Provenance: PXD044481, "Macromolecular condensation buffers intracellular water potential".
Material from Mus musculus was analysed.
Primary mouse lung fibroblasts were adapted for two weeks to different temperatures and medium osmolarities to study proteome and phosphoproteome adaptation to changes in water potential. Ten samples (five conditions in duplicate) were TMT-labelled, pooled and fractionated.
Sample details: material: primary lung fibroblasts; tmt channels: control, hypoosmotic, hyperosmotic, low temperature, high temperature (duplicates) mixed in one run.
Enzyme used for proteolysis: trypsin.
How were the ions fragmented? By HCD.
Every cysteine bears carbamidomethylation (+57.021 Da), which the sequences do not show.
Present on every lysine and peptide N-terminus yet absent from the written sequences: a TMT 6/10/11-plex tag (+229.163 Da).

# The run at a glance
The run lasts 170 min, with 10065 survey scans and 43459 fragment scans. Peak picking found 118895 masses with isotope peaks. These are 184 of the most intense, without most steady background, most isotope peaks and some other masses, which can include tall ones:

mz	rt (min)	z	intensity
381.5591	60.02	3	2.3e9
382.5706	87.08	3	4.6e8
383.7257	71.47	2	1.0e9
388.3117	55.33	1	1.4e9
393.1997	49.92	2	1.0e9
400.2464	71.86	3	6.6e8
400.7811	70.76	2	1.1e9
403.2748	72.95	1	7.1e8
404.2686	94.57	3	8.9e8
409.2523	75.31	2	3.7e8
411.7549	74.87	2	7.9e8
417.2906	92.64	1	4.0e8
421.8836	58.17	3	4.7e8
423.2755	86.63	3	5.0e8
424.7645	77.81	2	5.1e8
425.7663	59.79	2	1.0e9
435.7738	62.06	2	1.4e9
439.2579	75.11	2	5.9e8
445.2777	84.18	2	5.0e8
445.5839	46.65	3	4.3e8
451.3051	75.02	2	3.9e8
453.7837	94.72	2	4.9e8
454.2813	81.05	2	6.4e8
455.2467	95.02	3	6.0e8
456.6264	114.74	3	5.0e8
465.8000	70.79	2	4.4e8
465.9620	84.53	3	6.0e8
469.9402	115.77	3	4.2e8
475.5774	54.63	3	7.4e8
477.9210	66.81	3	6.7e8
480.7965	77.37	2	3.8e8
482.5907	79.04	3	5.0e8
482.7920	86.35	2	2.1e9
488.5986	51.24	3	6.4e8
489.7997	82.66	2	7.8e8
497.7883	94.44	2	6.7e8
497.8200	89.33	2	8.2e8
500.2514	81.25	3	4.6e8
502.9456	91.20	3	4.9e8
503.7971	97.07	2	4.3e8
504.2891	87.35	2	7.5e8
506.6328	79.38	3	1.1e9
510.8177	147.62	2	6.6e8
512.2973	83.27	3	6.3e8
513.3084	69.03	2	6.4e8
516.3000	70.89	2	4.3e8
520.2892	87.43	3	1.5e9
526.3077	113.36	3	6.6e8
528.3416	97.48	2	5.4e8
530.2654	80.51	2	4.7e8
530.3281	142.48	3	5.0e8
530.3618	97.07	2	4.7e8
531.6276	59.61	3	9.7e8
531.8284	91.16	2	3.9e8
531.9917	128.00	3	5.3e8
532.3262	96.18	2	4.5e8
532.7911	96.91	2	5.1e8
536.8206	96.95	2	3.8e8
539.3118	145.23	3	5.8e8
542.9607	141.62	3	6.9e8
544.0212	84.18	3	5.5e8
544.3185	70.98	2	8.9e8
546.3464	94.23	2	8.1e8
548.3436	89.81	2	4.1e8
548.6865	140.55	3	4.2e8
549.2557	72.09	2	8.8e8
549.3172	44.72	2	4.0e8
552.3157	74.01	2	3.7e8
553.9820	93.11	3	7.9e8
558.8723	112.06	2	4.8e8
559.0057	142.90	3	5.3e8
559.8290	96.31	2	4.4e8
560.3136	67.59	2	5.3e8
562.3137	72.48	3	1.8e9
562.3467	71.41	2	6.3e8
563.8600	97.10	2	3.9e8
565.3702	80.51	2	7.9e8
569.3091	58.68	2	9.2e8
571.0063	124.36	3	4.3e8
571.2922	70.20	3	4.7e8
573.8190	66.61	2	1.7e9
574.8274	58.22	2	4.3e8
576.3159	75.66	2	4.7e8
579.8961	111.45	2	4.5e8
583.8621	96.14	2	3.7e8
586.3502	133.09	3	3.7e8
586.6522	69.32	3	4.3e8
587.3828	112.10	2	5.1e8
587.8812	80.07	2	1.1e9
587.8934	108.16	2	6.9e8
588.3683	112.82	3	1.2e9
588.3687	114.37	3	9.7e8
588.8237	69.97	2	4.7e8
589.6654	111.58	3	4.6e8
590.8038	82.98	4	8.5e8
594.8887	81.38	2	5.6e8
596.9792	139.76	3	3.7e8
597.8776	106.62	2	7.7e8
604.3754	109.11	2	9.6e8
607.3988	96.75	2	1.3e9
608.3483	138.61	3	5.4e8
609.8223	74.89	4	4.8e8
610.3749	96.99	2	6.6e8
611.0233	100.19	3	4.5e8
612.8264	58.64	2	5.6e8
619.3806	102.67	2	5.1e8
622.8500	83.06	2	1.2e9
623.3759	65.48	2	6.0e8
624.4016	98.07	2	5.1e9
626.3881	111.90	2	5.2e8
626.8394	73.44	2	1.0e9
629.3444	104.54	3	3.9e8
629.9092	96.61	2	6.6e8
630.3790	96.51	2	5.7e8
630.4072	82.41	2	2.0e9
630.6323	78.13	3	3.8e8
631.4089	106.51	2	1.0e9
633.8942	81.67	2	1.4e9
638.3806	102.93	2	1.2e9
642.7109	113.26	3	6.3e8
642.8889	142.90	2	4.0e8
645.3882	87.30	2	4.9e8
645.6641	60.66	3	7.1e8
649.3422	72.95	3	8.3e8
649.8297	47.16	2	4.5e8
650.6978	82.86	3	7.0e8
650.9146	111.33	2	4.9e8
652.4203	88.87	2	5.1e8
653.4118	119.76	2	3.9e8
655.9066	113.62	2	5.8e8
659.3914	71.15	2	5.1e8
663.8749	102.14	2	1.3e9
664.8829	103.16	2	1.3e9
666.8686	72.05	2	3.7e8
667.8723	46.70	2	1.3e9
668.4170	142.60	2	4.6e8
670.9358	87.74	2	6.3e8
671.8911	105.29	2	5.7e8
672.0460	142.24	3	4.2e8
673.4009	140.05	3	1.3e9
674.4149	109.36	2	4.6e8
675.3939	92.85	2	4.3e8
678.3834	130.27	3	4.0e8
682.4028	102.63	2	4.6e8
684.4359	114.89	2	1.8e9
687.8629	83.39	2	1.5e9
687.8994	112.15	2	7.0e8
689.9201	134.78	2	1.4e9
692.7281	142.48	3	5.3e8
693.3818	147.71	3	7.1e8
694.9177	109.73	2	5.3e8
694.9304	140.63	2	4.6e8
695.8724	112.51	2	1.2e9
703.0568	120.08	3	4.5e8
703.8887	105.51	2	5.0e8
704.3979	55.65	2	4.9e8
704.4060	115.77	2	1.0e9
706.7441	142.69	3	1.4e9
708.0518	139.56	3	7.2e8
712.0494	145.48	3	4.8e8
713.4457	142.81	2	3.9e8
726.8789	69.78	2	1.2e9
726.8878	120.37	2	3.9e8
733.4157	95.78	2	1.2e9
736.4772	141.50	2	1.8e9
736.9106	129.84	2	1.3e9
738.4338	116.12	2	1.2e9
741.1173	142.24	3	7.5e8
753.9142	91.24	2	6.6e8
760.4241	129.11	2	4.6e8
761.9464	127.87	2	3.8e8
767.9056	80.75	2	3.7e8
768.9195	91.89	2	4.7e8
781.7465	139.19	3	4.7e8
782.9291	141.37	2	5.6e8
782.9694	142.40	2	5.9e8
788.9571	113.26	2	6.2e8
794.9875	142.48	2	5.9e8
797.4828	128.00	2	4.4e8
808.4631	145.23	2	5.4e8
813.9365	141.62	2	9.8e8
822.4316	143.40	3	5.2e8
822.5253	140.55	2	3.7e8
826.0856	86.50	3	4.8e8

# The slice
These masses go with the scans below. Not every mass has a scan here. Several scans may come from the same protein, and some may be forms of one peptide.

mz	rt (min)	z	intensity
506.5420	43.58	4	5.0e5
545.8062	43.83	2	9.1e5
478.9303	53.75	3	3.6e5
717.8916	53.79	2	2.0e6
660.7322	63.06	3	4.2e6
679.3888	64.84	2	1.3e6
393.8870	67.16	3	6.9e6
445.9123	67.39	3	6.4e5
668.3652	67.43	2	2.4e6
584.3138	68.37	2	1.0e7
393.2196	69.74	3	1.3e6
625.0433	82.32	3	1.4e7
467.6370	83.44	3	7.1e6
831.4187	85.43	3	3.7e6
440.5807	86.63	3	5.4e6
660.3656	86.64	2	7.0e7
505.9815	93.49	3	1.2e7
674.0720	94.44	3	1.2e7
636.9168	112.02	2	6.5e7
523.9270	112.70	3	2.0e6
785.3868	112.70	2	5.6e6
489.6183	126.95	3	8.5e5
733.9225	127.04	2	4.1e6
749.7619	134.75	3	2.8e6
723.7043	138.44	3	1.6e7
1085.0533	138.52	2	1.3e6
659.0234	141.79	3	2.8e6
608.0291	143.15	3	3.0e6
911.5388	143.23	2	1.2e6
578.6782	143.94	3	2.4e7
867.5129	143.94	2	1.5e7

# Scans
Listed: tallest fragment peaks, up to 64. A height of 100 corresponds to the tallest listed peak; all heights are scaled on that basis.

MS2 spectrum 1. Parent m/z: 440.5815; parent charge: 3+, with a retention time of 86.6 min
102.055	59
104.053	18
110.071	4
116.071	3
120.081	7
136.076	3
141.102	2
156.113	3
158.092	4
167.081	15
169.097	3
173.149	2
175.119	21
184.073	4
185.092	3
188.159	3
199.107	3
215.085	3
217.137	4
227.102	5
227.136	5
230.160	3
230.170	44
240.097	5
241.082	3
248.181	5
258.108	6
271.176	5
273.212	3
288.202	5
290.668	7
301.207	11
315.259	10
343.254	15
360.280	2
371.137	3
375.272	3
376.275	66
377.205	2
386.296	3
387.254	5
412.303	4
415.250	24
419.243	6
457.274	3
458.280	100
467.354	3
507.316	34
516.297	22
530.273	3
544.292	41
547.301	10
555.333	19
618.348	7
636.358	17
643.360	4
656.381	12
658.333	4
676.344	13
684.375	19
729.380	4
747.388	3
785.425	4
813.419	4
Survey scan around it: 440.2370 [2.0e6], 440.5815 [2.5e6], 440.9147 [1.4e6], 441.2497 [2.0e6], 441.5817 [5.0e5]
Top hit: LDPEEMK (99%)
Source protein: Mitochondrial import receptor subunit TOM5 homolog (Tomm5, B1AXP6)
Annotation:
ion	m/z
immonium E	102.055
immonium M	104.053
internal PE-CO	199.107
internal PE	227.102
cleaved tag	230.170
a1	315.259
b1	343.254
y1	376.275
b2	458.280
y2	507.316
b3	555.333
y3-H2O	618.348
y3	636.358
a4	656.381
b4	684.375
y4-H2O	747.388
a5	785.425
b5	813.419

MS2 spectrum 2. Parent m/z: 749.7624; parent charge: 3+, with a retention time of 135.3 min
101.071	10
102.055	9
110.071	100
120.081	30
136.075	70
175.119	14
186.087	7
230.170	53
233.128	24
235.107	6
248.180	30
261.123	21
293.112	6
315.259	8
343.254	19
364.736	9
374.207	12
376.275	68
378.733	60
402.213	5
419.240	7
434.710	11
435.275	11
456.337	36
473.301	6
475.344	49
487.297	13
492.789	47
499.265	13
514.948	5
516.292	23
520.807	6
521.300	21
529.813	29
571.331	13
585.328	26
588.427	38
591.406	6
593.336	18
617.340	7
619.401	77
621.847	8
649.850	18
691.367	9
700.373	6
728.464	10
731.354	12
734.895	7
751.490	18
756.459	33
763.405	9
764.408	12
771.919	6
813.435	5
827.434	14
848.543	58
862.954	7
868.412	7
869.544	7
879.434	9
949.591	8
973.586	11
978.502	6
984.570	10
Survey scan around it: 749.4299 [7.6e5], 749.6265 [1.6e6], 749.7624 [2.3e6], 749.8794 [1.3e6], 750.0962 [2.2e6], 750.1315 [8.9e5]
Top hit: IIYHLDGQETPYLVK (99%)
Source protein: Segment polarity protein dishevelled homolog DVL-3 (Dvl3, Q61062)
Annotation:
ion	m/z
immonium Q	101.071
immonium E	102.055
immonium H	110.071
immonium Y	136.075
internal GQ	186.087
cleaved tag	230.170
internal PY-CO	233.128
internal PY	261.123
a1	315.259
b1	343.254
internal PYL	374.207
y1	376.275
b4++	378.733
b5++	435.275
b2	456.337
y2	475.344
b6++	492.789
b7++	521.300
b8++	585.328
y3	588.427
a3	591.406
b3	619.401
b9++	649.850
b10-H2O++	691.367
b10++	700.373
a4	728.464
y4	751.490
b4	756.459
y5	848.543
b5	869.544
y6	949.591
b6	984.570

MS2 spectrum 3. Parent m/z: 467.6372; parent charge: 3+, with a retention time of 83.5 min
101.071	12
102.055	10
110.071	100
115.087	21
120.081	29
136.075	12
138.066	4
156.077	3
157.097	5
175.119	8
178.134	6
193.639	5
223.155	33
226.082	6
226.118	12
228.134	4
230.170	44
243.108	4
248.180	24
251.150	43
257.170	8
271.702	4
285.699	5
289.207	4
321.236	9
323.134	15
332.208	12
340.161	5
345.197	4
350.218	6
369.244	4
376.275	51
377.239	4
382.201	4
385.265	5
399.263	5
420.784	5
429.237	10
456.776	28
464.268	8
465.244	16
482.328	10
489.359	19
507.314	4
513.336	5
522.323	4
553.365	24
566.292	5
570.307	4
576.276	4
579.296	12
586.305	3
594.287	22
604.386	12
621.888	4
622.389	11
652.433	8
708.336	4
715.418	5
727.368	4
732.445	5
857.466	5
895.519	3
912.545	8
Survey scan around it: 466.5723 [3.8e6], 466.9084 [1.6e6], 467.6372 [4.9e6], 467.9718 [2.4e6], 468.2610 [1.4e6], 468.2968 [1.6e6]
Top hit: RLAVQDLK (99%)
Source protein: Integrator complex subunit 7 (Ints7, Q7TQK1)
Annotation:
ion	m/z
immonium Q	101.071
b1++	193.639
cleaved tag	230.170
b3++	285.699
y1	376.275
b5++	399.263
b6++	456.776
b2-NH3	482.328
y2	489.359
b3-NH3	553.365
y3	604.386
b4-NH3	652.433
y4-NH3	715.418
y4	732.445
b6-NH3	895.519
b6	912.545

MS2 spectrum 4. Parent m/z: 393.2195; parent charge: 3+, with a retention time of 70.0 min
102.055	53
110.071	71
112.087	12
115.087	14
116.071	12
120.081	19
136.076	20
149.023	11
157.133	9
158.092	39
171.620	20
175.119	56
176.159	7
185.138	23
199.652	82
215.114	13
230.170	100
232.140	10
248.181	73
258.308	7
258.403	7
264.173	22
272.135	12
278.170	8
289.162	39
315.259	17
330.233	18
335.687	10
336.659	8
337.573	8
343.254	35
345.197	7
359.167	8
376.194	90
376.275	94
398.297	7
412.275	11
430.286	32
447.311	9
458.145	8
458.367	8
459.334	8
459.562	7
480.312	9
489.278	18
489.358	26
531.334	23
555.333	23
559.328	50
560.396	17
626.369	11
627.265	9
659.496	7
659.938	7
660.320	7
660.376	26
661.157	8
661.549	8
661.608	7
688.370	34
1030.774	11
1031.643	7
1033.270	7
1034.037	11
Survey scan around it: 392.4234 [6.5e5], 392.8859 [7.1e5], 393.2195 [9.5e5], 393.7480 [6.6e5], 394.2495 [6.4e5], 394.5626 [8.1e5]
Top hit: LSEELSGGR picked at isotope +1 (99%)
Source protein: Actin-related protein 3 (Actr3, Q99JY9)
Annotation:
ion	m/z
immonium E	102.055
immonium R-NH3	112.087
y1-NH3	158.092
y1	175.119
y2-NH3	215.114
cleaved tag	230.170
y2	232.140
y3-NH3	272.135
y3	289.162
a1	315.259
b1	343.254
y4-NH3	359.167
y4	376.194
b2-H2O	412.275
b2	430.286
y5	489.278
a3	531.334
b3	559.328
a4	660.376
b4	688.370

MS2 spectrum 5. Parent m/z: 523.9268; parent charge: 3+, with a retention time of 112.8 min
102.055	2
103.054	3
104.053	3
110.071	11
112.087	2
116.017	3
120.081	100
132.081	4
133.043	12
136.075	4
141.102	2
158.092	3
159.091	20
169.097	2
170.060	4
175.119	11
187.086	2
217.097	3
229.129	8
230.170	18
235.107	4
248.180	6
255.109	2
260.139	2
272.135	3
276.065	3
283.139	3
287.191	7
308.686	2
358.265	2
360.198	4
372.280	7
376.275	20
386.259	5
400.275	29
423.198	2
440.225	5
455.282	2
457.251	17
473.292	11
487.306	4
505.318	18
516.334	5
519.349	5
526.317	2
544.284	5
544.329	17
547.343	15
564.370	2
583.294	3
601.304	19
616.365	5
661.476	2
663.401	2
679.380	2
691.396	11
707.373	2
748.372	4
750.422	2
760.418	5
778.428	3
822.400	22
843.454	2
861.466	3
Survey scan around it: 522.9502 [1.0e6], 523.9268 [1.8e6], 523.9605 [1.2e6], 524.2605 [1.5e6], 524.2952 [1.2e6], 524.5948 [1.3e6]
Top hit: GLFCDFGSPANR (99%)
Source protein: CCN family member 2 (Ccn2, P29268)
Annotation:
ion	m/z
immonium R-NH3	112.087
immonium F	120.081
immonium C(cam)	133.043
internal PA-CO	141.102
y1-NH3	158.092
internal PA	169.097
y1	175.119
y4++	229.129
cleaved tag	230.170
y2-NH3	272.135
internal CD	276.065
internal PAN	283.139
b1	287.191
y3	360.198
a2	372.280
b2	400.275
y8-H2O++	423.198
y4-NH3	440.225
y4	457.251
a3	519.349
y5	544.284
b3	547.343
y6-H2O	583.294
y6	601.304
a4	679.380
b4	707.373
y7	748.372
b5	822.400

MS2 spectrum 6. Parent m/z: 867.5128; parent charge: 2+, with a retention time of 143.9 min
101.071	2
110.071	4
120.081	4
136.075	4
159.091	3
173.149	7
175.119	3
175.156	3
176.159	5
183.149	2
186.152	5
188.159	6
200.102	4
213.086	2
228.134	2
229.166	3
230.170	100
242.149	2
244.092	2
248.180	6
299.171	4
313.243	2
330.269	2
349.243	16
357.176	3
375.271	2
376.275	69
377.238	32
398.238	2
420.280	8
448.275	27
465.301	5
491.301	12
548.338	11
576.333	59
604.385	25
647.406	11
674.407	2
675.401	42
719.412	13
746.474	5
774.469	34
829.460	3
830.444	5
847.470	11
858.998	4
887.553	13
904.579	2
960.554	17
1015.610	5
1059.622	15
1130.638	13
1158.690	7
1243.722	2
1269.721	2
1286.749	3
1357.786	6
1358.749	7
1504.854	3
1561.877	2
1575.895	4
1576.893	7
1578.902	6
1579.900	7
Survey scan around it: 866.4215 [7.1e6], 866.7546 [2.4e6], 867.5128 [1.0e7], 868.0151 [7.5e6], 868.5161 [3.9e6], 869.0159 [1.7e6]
Top hit: FAQVVLQDLDK (99%)
Source protein: Heat shock 70 kDa protein 14 (Hspa14, Q99M31)
Annotation:
ion	m/z
immonium Q	101.071
immonium F	120.081
internal AQ	200.102
internal QV	228.134
cleaved tag	230.170
internal LQ	242.149
internal QD	244.092
internal AQV	299.171
a1	349.243
internal LQD	357.176
y1	376.275
b1	377.238
internal AQVV	398.238
a2	420.280
b2	448.275
y2	491.301
a3	548.338
b3	576.333
y3	604.385
a4	647.406
b4	675.401
y4	719.412
a5	746.474
b5	774.469
y5-H2O	829.460
y5-NH3	830.444
y5	847.470
prec-NH3++	858.998
b6	887.553
y6	960.554
b7	1015.610
y7	1059.622
b8	1130.638
y8	1158.690
b9	1243.722
y9-NH3	1269.721
y9	1286.749
y10	1357.786
b10	1358.749

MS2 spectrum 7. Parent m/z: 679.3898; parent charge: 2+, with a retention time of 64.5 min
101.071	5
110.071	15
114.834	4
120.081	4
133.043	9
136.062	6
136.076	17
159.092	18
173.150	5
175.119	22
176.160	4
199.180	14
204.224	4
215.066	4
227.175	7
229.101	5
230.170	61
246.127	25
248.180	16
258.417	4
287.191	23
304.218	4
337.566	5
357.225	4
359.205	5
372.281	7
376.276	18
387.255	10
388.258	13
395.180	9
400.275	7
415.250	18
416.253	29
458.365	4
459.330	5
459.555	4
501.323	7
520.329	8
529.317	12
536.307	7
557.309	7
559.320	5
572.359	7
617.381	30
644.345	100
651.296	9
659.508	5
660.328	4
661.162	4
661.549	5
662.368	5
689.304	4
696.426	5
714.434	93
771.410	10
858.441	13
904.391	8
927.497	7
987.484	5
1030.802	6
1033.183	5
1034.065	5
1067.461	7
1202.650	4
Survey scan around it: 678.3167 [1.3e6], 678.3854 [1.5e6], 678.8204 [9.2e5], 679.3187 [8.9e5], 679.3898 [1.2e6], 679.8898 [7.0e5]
Top hit: GLEDPPGSK (99%)
Source protein: Hamartin (Tsc1, Q9EP53)
Annotation:
ion	m/z
cleaved tag	230.170
b1	287.191
a2	372.281
y1	376.276
b2	400.275
a3	501.323
y3	520.329
b3	529.317
y4	617.381
b4	644.345
y5-H2O	696.426
y5	714.434

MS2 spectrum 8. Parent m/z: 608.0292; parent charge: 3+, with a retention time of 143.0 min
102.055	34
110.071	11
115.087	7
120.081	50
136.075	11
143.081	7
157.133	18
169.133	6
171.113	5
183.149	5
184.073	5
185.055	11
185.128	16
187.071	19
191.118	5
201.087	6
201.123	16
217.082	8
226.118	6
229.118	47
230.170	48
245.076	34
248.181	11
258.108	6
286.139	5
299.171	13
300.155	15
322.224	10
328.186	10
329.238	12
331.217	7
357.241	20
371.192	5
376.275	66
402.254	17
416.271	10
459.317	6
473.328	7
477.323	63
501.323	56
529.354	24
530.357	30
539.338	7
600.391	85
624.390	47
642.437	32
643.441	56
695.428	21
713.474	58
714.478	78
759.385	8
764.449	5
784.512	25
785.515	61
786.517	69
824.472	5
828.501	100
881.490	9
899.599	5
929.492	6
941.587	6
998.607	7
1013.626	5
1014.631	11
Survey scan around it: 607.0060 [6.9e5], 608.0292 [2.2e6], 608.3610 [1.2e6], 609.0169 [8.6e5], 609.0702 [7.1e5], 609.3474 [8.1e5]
Top hit: TAVVIDLGEAFTK (99%)
Source protein: Actin-related protein 10 (Actr10, Q9QZB7)
Annotation:
ion	m/z
immonium E	102.055
immonium F	120.081
internal AV	171.113
internal GE	187.071
internal EA	201.087
internal ID-CO	201.123
internal ID	229.118
cleaved tag	230.170
internal GEA	258.108
internal DLG	286.139
internal LGE	300.155
internal VID	328.186
b1	331.217
internal LGEA	371.192
y1	376.275
b2	402.254
a3	473.328
y2	477.323
b3	501.323
b4	600.391
y3	624.390
y4	695.428
b5	713.474
y5	824.472
b6	828.501
y6	881.490
b7	941.587
b8	998.607

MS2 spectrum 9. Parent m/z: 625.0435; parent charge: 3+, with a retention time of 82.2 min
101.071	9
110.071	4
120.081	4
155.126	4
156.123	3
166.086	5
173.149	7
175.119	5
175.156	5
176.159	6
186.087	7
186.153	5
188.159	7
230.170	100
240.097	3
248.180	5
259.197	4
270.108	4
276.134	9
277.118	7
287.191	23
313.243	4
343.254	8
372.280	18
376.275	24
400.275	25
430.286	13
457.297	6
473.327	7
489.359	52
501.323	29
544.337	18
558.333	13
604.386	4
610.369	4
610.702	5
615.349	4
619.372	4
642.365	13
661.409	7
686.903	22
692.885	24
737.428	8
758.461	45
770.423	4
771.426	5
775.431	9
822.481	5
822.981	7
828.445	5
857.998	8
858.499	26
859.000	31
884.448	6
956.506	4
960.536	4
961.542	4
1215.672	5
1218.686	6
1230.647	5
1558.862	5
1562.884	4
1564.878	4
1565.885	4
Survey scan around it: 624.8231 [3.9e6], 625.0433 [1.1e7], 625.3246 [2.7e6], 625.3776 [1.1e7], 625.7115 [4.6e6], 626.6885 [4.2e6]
Top hit: GITPCKPGDIK (99%)
Source protein: Dihydroxyacetone phosphate acyltransferase (Gnpat, P98192)
Annotation:
ion	m/z
cleaved tag	230.170
a1	259.197
internal PGD	270.108
b1	287.191
a2	372.280
y1	376.275
b2	400.275
a3	473.327
y2	489.359
b3	501.323
b6++	558.333
y3	604.386
internal PCK	615.349
prec-NH3+++	619.372
y4	661.409
y8++	686.903
b9++	692.885
y9++	737.428
y5	758.461
internal PCKPGD	884.448

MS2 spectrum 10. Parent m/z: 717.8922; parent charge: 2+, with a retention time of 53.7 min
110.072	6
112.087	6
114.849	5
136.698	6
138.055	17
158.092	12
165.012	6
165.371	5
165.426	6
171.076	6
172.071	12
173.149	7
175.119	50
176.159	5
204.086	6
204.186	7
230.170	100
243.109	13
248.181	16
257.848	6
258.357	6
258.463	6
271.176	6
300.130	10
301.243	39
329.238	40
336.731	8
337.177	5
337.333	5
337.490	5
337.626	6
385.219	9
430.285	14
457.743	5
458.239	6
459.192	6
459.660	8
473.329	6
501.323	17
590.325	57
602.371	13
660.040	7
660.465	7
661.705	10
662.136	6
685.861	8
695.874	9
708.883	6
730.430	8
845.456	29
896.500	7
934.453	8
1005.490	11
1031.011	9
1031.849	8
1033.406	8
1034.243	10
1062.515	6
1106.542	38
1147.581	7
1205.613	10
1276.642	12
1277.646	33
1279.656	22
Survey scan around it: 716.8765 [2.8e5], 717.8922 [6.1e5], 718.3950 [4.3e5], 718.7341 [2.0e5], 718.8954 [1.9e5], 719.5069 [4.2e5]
Top hit: VTATQDSTNLR (99%)
Source protein: Protein enabled homolog (Enah, Q03173)
Annotation:
ion	m/z
immonium R-NH3	112.087
y1-NH3	158.092
y1	175.119
cleaved tag	230.170
y2-NH3	271.176
a1	301.243
b1	329.238
y3-NH3	385.219
b2	430.285
a3	473.329
b3	501.323
y5	590.325
b4	602.371
prec-H2O++	708.883
b5	730.430
b6	845.456
y8	934.453
y9	1005.490
y10	1106.542
b9	1147.581

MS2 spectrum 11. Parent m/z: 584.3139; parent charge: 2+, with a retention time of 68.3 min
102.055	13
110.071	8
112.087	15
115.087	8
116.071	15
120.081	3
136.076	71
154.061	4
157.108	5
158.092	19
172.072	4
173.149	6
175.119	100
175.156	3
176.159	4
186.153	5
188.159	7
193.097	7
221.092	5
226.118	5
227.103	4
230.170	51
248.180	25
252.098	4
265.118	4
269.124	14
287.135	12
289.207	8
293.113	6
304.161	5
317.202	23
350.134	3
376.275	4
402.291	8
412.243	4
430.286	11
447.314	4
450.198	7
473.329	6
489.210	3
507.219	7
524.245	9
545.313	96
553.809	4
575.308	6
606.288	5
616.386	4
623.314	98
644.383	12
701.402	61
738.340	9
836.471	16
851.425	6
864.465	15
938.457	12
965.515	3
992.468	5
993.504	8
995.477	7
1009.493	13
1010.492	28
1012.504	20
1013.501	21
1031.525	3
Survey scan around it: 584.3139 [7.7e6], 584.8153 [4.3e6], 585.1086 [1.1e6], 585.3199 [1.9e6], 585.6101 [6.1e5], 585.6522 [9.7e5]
Top hit: SIDVGYER (99%)
Source protein: Actin-related protein 3 (Actr3, Q99JY9)
Annotation:
ion	m/z
immonium E	102.055
immonium R-NH3	112.087
immonium Y	136.076
y1-H2O	157.108
y1-NH3	158.092
y1	175.119
internal GY-CO	193.097
internal GY	221.092
cleaved tag	230.170
internal YE-CO	265.118
y2-NH3	287.135
a1	289.207
internal YE	293.113
y2	304.161
b1	317.202
internal GYE	350.134
a2	402.291
b2	430.286
y3-NH3	450.198
y4-NH3	507.219
y4	524.245
b3	545.313
prec-H2O++	575.308
y5-NH3	606.288
a4	616.386
y5	623.314
b4	644.383
b5	701.402
y6	738.340
a6	836.471
y7	851.425
b6	864.465
a7	965.515
b7	993.504

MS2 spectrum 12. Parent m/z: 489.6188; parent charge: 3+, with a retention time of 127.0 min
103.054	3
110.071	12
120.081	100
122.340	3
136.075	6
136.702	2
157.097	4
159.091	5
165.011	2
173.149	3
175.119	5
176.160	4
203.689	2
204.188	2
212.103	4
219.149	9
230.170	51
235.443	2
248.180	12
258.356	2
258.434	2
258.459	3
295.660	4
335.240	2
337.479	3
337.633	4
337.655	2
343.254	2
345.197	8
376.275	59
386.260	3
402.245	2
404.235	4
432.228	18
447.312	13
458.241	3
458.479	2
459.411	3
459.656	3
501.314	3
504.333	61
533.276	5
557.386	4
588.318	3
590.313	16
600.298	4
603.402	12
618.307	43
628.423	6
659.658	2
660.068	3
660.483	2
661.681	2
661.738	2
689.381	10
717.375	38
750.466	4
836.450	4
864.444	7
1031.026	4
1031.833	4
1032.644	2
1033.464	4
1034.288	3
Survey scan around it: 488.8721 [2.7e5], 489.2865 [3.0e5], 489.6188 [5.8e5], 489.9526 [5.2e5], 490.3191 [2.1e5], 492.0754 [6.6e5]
Top hit: DSWVFVGAK (99%)
Source protein: Protein FAM3A (Fam3a, Q9D8T0) (or a close relative)
Annotation:
ion	m/z
immonium F	120.081
internal VG	157.097
immonium W	159.091
cleaved tag	230.170
b1	345.197
y1	376.275
a2	404.235
b2	432.228
y2	447.312
y3	504.333
a3	590.313
b3-H2O	600.298
y4	603.402
b3	618.307
a4	689.381
b4	717.375
y5	750.466
a5	836.450
b5	864.444

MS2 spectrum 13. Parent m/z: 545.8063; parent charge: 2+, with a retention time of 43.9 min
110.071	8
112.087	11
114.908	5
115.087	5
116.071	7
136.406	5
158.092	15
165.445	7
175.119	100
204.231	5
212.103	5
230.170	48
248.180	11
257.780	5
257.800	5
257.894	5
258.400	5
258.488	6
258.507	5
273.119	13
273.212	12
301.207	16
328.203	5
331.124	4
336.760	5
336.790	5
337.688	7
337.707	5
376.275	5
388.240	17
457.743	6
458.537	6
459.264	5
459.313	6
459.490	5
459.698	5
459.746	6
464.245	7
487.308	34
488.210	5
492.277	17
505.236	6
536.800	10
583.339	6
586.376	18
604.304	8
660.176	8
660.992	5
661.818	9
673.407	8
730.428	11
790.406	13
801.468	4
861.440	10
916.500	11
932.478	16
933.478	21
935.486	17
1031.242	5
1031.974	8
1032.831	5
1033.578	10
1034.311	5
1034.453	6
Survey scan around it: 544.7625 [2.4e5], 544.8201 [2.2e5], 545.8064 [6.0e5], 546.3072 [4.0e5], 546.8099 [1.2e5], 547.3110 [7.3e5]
Top hit: ASVVSGADR (99%)
Source protein: O-phosphoseryl-tRNA(Sec) selenium transferase (Sepsecs, Q6P6M7)
Annotation:
ion	m/z
immonium R-NH3	112.087
y1-NH3	158.092
y1	175.119
cleaved tag	230.170
y2-NH3	273.119
a1	273.212
b1	301.207
internal SGAD	331.124
b2	388.240
a3	459.313
b3	487.308
y5-NH3	488.210
y5	505.236
prec-H2O++	536.800
b4	586.376
y6	604.304
b5	673.407
b6	730.428
y8	790.406
b7	801.468
b8	916.500

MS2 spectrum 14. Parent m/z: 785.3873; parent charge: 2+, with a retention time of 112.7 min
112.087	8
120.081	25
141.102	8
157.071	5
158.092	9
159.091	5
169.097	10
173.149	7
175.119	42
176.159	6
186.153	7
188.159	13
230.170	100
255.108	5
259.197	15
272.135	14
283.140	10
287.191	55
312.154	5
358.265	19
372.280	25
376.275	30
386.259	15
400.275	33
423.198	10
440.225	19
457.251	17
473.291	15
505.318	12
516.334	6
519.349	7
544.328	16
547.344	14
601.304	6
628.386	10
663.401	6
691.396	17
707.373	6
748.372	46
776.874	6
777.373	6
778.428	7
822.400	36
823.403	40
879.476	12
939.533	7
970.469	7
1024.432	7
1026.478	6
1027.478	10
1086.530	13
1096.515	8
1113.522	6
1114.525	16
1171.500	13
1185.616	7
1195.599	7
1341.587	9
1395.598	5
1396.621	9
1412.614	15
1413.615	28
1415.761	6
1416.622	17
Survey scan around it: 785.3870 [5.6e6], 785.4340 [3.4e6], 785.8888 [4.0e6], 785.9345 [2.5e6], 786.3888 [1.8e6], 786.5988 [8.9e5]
The same neutral mass as scan 5, in a different charge state and at about the same time. The peaks in common include that scan's b2, b3, b4, b5, y1, y4, y6 and y7.
Top hit: GLFCDFGSPANR (99%)
Source protein: CCN family member 2 (Ccn2, P29268)
Annotation:
ion	m/z
immonium R-NH3	112.087
immonium F	120.081
internal PA-CO	141.102
y1-NH3	158.092
internal PA	169.097
y1	175.119
cleaved tag	230.170
a1	259.197
y2-NH3	272.135
internal PAN	283.140
b1	287.191
a2	372.280
b2	400.275
y8-H2O++	423.198
y4-NH3	440.225
y4	457.251
a3	519.349
b3	547.344
y6	601.304
b4	707.373
y7	748.372
prec-NH3++	776.874
prec-NH3++ iso1	777.373
b5	822.400
b8	1113.522
Apparently also in the isolation window: GVSAFSTWEK (2+, m/z 785.44): y1 376.275, b2 386.259, b3 473.291, y2 505.318, b4 544.328, b5 691.396, b6 778.428, b7 879.476

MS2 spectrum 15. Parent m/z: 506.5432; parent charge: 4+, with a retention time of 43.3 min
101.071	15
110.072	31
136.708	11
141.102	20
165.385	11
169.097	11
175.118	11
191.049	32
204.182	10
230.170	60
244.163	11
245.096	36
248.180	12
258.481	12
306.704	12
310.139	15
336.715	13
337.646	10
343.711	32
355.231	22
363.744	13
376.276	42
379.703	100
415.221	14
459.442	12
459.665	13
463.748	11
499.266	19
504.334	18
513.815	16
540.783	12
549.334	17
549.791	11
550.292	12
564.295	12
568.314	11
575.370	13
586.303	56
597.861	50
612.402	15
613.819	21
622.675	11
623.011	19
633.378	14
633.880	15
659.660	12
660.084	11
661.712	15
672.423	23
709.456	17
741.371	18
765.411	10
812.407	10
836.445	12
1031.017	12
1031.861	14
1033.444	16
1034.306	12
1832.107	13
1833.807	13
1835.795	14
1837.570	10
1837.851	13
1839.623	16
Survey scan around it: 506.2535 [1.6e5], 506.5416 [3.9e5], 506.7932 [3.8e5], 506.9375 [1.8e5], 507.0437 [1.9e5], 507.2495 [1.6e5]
Top hit: REQDAPATQAPPRK (99%)
Source protein: Zinc finger protein 516 (Znf516, Q7TSH3)
Annotation:
ion	m/z
immonium Q	101.071
cleaved tag	230.170
y3-NH3++	306.704
y4-NH3++	355.231
y4++	363.744
y1	376.276
b4++	379.703
b5++	415.221
b6++	463.748
b7++	499.266
y7++	513.815
b8-H2O++	540.783
y8++	549.334
b8++	549.791
b8++ iso1	550.292
y9++	597.861
y3-NH3	612.402
b9++	613.819
y10++	633.378
y10++ iso1	633.880
y4-NH3	709.456
b4-NH3	741.371
b5-NH3	812.407

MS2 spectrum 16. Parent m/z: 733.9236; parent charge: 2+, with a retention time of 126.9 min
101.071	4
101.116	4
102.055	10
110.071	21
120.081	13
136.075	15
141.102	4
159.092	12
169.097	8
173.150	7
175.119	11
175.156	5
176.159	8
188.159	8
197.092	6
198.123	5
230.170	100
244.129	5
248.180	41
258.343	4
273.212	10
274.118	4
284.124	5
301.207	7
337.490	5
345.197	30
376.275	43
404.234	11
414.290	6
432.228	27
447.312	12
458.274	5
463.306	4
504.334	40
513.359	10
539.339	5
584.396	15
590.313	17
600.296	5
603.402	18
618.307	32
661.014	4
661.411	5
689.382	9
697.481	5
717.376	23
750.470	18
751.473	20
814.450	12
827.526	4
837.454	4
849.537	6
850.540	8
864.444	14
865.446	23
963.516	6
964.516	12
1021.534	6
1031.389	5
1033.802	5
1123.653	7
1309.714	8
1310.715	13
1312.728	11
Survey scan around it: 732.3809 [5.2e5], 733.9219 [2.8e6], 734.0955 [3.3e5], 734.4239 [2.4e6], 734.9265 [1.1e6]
Same neutral mass as scan 12, at another charge and at about the same time. Recurring here: scan 12's b3, b4, b5, y1, y2, y3, y4 and y5.
Top hit: DSWVFVGAK (99%)
Source protein: Protein FAM3A (Fam3a, Q9D8T0) (or a close relative)
Annotation:
ion	m/z
immonium F	120.081
immonium W	159.092
cleaved tag	230.170
b1	345.197
y1	376.275
a2	404.234
b2	432.228
y2	447.312
y3	504.334
a3	590.313
b3-H2O	600.296
y4	603.402
b3	618.307
a4	689.382
b4	717.376
y5	750.470
y6	849.537
b5	864.444
b6	963.516

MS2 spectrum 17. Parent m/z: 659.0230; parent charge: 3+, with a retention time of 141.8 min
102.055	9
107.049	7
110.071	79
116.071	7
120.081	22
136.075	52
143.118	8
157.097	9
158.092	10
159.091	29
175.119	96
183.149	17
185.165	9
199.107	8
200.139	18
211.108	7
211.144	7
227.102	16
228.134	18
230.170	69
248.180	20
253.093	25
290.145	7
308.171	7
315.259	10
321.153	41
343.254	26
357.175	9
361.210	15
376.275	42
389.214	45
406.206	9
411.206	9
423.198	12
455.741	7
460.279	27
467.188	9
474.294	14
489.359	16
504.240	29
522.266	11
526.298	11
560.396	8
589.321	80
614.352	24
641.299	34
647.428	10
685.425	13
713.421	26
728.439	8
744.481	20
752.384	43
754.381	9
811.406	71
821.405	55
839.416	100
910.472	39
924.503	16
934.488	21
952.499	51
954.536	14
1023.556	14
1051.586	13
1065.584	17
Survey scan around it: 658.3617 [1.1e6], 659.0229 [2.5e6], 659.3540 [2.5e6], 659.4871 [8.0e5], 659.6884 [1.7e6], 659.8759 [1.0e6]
Top hit: IMDYSLLVGIHDVDR (99%)
Source protein: Phosphatidylinositol 5-phosphate 4-kinase type-2 beta (Pip4k2b, Q80XI4)
Annotation:
ion	m/z
immonium H	110.071
immonium Y	136.075
internal VG	157.097
y1-NH3	158.092
y1	175.119
cleaved tag	230.170
internal HD	253.093
y2	290.145
internal GIH	308.171
a1	315.259
y5++	321.153
b1	343.254
y3	389.214
y7++	406.206
internal GIHD	423.198
y8++	455.741
internal HDVD	467.188
b2	474.294
y4	504.240
b3	589.321
y5	641.299
b4	752.384
y6	754.381
y7	811.406
b5-H2O	821.405
b5	839.416
y8	910.472
a6	924.503
b6-H2O	934.488
b6	952.499
y9	1023.556
b7	1065.584

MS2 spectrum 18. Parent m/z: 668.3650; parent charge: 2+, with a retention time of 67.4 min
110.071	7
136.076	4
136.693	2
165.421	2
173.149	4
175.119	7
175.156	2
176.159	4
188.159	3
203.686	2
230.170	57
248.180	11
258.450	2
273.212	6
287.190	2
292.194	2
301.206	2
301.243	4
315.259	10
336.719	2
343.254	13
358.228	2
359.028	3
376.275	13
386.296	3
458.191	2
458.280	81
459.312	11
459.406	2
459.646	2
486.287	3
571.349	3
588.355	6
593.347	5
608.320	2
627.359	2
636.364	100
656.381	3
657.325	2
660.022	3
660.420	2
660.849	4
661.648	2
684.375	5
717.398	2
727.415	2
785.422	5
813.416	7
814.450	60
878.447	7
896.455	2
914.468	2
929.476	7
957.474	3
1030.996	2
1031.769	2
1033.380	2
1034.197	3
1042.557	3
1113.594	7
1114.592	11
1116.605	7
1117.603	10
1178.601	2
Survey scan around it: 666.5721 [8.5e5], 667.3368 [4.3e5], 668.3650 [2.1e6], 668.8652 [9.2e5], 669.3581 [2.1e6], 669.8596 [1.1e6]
Against scan 1, this peptide measures about 15.99 Da heavier. Shared peaks include that scan's b1, b2, b4, b5 and y1.
Top hit: LDPEEM(+15.99)K (95%)
Source protein: Mitochondrial import receptor subunit TOM5 homolog (Tomm5, B1AXP6)
Annotation:
ion	m/z
cleaved tag	230.170
a1	315.259
b1	343.254
y1	376.275
b2	458.280
y2-CH4SO	459.312
y3-CH4SO	588.355
prec-CH4SO++	636.364
a4	656.381
b4	684.375
y4-CH4SO	717.398
a5	785.422
b5	813.416
y5-CH4SO	814.450
y5	878.447
b6-CH4SO	896.455
y6-CH4SO	929.476

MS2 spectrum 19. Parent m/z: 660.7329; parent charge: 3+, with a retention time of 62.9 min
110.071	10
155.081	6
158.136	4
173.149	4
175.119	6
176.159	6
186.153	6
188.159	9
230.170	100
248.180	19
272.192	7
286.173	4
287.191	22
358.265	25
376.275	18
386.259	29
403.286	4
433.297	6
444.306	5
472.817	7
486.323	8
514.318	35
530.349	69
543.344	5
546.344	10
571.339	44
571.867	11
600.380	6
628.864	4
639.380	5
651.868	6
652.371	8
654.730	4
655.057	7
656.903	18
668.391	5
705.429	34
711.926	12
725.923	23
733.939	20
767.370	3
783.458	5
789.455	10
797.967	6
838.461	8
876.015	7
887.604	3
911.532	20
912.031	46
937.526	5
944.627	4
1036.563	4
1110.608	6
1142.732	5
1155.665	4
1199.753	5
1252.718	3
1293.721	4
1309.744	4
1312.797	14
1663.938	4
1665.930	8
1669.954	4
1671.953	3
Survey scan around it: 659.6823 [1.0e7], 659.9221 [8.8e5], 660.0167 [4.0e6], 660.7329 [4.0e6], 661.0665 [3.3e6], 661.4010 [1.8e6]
Top hit: none found

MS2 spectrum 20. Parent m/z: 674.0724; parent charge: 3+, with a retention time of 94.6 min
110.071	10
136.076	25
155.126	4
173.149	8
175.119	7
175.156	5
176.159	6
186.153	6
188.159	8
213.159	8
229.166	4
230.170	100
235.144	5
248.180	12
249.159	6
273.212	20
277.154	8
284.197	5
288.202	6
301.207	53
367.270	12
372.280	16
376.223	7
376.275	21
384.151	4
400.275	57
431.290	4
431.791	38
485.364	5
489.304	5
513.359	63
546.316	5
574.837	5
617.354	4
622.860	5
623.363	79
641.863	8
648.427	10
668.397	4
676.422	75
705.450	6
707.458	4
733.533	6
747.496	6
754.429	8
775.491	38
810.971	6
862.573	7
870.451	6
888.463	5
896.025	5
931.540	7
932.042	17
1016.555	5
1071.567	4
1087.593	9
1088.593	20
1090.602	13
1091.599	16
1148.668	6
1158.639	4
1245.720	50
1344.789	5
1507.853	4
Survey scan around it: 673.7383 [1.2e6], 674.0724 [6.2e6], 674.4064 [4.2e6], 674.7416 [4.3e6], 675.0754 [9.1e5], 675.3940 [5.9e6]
Top hit: AVLYVPGNDEKK (99%)
Source protein: Citramalyl-CoA lyase, mitochondrial (Clybl, Q8R4N0)
Annotation:
ion	m/z
immonium Y	136.076
internal VL	213.159
cleaved tag	230.170
internal LY-CO	249.159
a1	273.212
internal LY	277.154
b1	301.207
y2++	367.270
a2	372.280
internal VLY	376.223
y1	376.275
internal PGND	384.151
b2	400.275
y3++	431.791
a3	485.364
y4++	489.304
b3	513.359
y6++	574.837
y7++	623.363
a4	648.427
prec-NH3+++	668.397
b4	676.422
y2	733.533
a5	747.496
y9++	754.429
b5	775.491
y10++	810.971
y3	862.573
internal PGNDEK	870.451
y6	1148.668
b9	1158.639
y7	1245.720
y8	1344.789
y9	1507.853

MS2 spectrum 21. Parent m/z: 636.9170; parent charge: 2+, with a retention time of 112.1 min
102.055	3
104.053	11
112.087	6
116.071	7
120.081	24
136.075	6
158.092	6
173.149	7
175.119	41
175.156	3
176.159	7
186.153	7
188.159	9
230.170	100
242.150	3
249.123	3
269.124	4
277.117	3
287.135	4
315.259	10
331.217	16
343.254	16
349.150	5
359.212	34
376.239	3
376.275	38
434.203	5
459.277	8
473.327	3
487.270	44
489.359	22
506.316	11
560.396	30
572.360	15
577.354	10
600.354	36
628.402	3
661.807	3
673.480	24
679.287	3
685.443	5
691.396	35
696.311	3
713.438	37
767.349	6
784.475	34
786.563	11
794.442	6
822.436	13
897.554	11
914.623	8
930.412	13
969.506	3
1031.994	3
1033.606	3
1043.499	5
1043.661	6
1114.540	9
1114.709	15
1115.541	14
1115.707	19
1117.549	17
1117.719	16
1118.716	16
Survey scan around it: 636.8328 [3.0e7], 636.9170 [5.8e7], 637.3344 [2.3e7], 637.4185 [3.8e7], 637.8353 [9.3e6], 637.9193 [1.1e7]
Top hit: EQIIALK (80%); alternatively EQLLALK (15%)
Leucine and isoleucine cannot be told apart here.
Source protein: N-acetylglucosamine-1-phosphotransferase subunits alpha/beta (Gnptab, Q69ZN6) (or a close relative)
Annotation, taking the likeliest candidate:
ion	m/z
immonium E	102.055
cleaved tag	230.170
internal QI	242.150
a1	331.217
b1	359.212
y1	376.275
a2	459.277
b2	487.270
y2	489.359
y3	560.396
a3	572.360
b3	600.354
prec-NH3++	628.402
y4	673.480
a4	685.443
b4	713.438
b5	784.475
y5	786.563
b6	897.554
y6	914.623
Apparently also in the isolation window: LYANMFER (2+, m/z 636.83): y1 175.119, b2 506.316, b3 577.354, b4 691.396, y5 696.311, y6 767.349, b5 822.436, y7 930.412, b6 969.506

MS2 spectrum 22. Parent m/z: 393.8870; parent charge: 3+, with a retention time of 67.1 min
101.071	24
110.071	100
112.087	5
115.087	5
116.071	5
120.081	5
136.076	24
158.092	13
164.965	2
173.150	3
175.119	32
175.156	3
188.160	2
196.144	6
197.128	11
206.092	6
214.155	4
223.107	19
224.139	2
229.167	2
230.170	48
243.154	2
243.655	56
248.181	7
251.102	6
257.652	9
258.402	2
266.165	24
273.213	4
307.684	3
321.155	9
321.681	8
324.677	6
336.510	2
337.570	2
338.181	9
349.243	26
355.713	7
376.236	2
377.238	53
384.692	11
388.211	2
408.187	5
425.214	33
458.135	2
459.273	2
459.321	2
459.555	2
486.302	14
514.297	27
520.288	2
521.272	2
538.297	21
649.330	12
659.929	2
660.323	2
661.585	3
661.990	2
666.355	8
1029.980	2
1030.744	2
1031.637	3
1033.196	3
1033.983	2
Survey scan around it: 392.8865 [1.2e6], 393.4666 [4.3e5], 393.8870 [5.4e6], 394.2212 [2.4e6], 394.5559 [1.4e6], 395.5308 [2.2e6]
Top hit: FHQLSYR (99%)
Source protein: LETM1 domain-containing protein 1 (Letmd1, Q924L1)
Annotation:
ion	m/z
immonium Q	101.071
immonium H	110.071
immonium R-NH3	112.087
immonium F	120.081
immonium Y	136.076
y1-NH3	158.092
y1	175.119
internal SY-CO	223.107
cleaved tag	230.170
internal SY	251.102
b2++	257.652
y2-NH3	321.155
b3++	321.681
y5-H2O++	324.677
y2	338.181
a1	349.243
b1	377.238
prec-NH3+++	388.211
y3-NH3	408.187
y3	425.214
a2	486.302
b2	514.297
y4-H2O	520.288
y4-NH3	521.272
y4	538.297
y5-NH3	649.330
y5	666.355

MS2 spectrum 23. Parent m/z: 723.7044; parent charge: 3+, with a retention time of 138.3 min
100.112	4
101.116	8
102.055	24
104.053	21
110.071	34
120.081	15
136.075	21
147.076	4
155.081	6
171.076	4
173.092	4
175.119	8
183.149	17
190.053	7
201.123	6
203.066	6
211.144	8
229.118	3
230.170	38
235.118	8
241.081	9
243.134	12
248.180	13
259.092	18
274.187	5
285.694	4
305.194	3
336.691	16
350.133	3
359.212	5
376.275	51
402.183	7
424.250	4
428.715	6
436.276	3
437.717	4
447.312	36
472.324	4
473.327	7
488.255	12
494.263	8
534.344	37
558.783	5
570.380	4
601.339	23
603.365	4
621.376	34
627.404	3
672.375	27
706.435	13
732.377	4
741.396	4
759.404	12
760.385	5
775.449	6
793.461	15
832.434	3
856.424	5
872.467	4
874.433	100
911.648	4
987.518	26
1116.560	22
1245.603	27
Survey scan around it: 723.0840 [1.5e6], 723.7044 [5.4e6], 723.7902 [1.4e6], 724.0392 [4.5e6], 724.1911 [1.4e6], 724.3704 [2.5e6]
Top hit: EELASDLEEMATSSAK (99%)
Source protein: Nucleolar protein 56 (Nop56, Q9D6Z1)
Annotation:
ion	m/z
immonium E	102.055
immonium M	104.053
internal AT-H2O	155.081
internal AT	173.092
internal DL-CO	201.123
internal SD	203.066
internal DL	229.118
cleaved tag	230.170
internal EE-H2O	241.081
internal EL	243.134
internal EE	259.092
b1	359.212
y1	376.275
y2	447.312
b2	488.255
y3	534.344
b3	601.339
y4-H2O	603.365
y4	621.376
b4	672.375
b5-H2O	741.396
b5	759.404
y6-H2O	775.449
y6	793.461
b6-H2O	856.424
b6	874.433
b7	987.518
b8	1116.560
b9	1245.603

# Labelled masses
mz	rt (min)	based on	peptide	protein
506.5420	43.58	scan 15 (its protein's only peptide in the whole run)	REQDAPATQAPPRK	Znf516 (rests on one peptide)
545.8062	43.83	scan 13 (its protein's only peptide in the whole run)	ASVVSGADR	Sepsecs (rests on one peptide)
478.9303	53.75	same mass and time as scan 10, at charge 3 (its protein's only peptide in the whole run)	VTATQDSTNLR	Enah (rests on one peptide)
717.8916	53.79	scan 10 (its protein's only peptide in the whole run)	VTATQDSTNLR	Enah (rests on one peptide)
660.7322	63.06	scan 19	not assigned	-
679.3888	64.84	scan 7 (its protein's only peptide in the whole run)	GLEDPPGSK	Tsc1 (rests on one peptide)
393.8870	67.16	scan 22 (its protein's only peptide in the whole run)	FHQLSYR	Letmd1 (rests on one peptide)
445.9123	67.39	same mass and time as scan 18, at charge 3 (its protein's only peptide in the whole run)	LDPEEM(+15.99)K	Tomm5 (rests on one peptide)
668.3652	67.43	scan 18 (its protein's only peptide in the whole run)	LDPEEM(+15.99)K	Tomm5 (rests on one peptide)
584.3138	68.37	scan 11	SIDVGYER	Actr3
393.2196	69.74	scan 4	LSEELSGGR picked at isotope +1	Actr3
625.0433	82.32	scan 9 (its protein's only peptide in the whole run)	GITPCKPGDIK	Gnpat (rests on one peptide)
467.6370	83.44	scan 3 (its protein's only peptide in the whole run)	RLAVQDLK	Ints7 (rests on one peptide)
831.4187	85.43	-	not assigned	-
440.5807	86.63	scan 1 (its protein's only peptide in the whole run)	LDPEEMK	Tomm5 (rests on one peptide)
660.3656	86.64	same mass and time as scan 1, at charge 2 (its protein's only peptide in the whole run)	LDPEEMK	Tomm5 (rests on one peptide)
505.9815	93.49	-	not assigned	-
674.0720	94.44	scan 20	AVLYVPGNDEKK	Clybl
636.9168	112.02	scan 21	EQIIALK (I or L uncertain)	Gnptab (or a close relative)
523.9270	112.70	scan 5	GLFCDFGSPANR	Ccn2
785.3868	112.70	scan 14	GLFCDFGSPANR	Ccn2
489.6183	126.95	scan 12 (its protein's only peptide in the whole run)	DSWVFVGAK	Fam3a (or a close relative) (rests on one peptide)
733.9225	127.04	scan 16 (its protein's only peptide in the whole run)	DSWVFVGAK	Fam3a (or a close relative) (rests on one peptide)
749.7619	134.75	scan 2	IIYHLDGQETPYLVK	Dvl3
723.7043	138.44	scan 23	EELASDLEEMATSSAK	Nop56
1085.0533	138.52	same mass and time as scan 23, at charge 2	EELASDLEEMATSSAK	Nop56
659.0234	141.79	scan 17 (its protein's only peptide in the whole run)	IMDYSLLVGIHDVDR	Pip4k2b (rests on one peptide)
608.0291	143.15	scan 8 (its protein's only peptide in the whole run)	TAVVIDLGEAFTK	Actr10 (rests on one peptide)
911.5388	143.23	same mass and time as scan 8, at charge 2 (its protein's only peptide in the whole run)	TAVVIDLGEAFTK	Actr10 (rests on one peptide)
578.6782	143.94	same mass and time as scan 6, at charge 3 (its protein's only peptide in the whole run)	FAQVVLQDLDK	Hspa14 (rests on one peptide)
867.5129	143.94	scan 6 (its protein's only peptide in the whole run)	FAQVVLQDLDK	Hspa14 (rests on one peptide)

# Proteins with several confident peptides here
- Scans 4 and 11: 2 peptides of Actin-related protein 3 (Actr3, Q99JY9). These scans cover residues 268-275 and 349-357 of its 418 residues.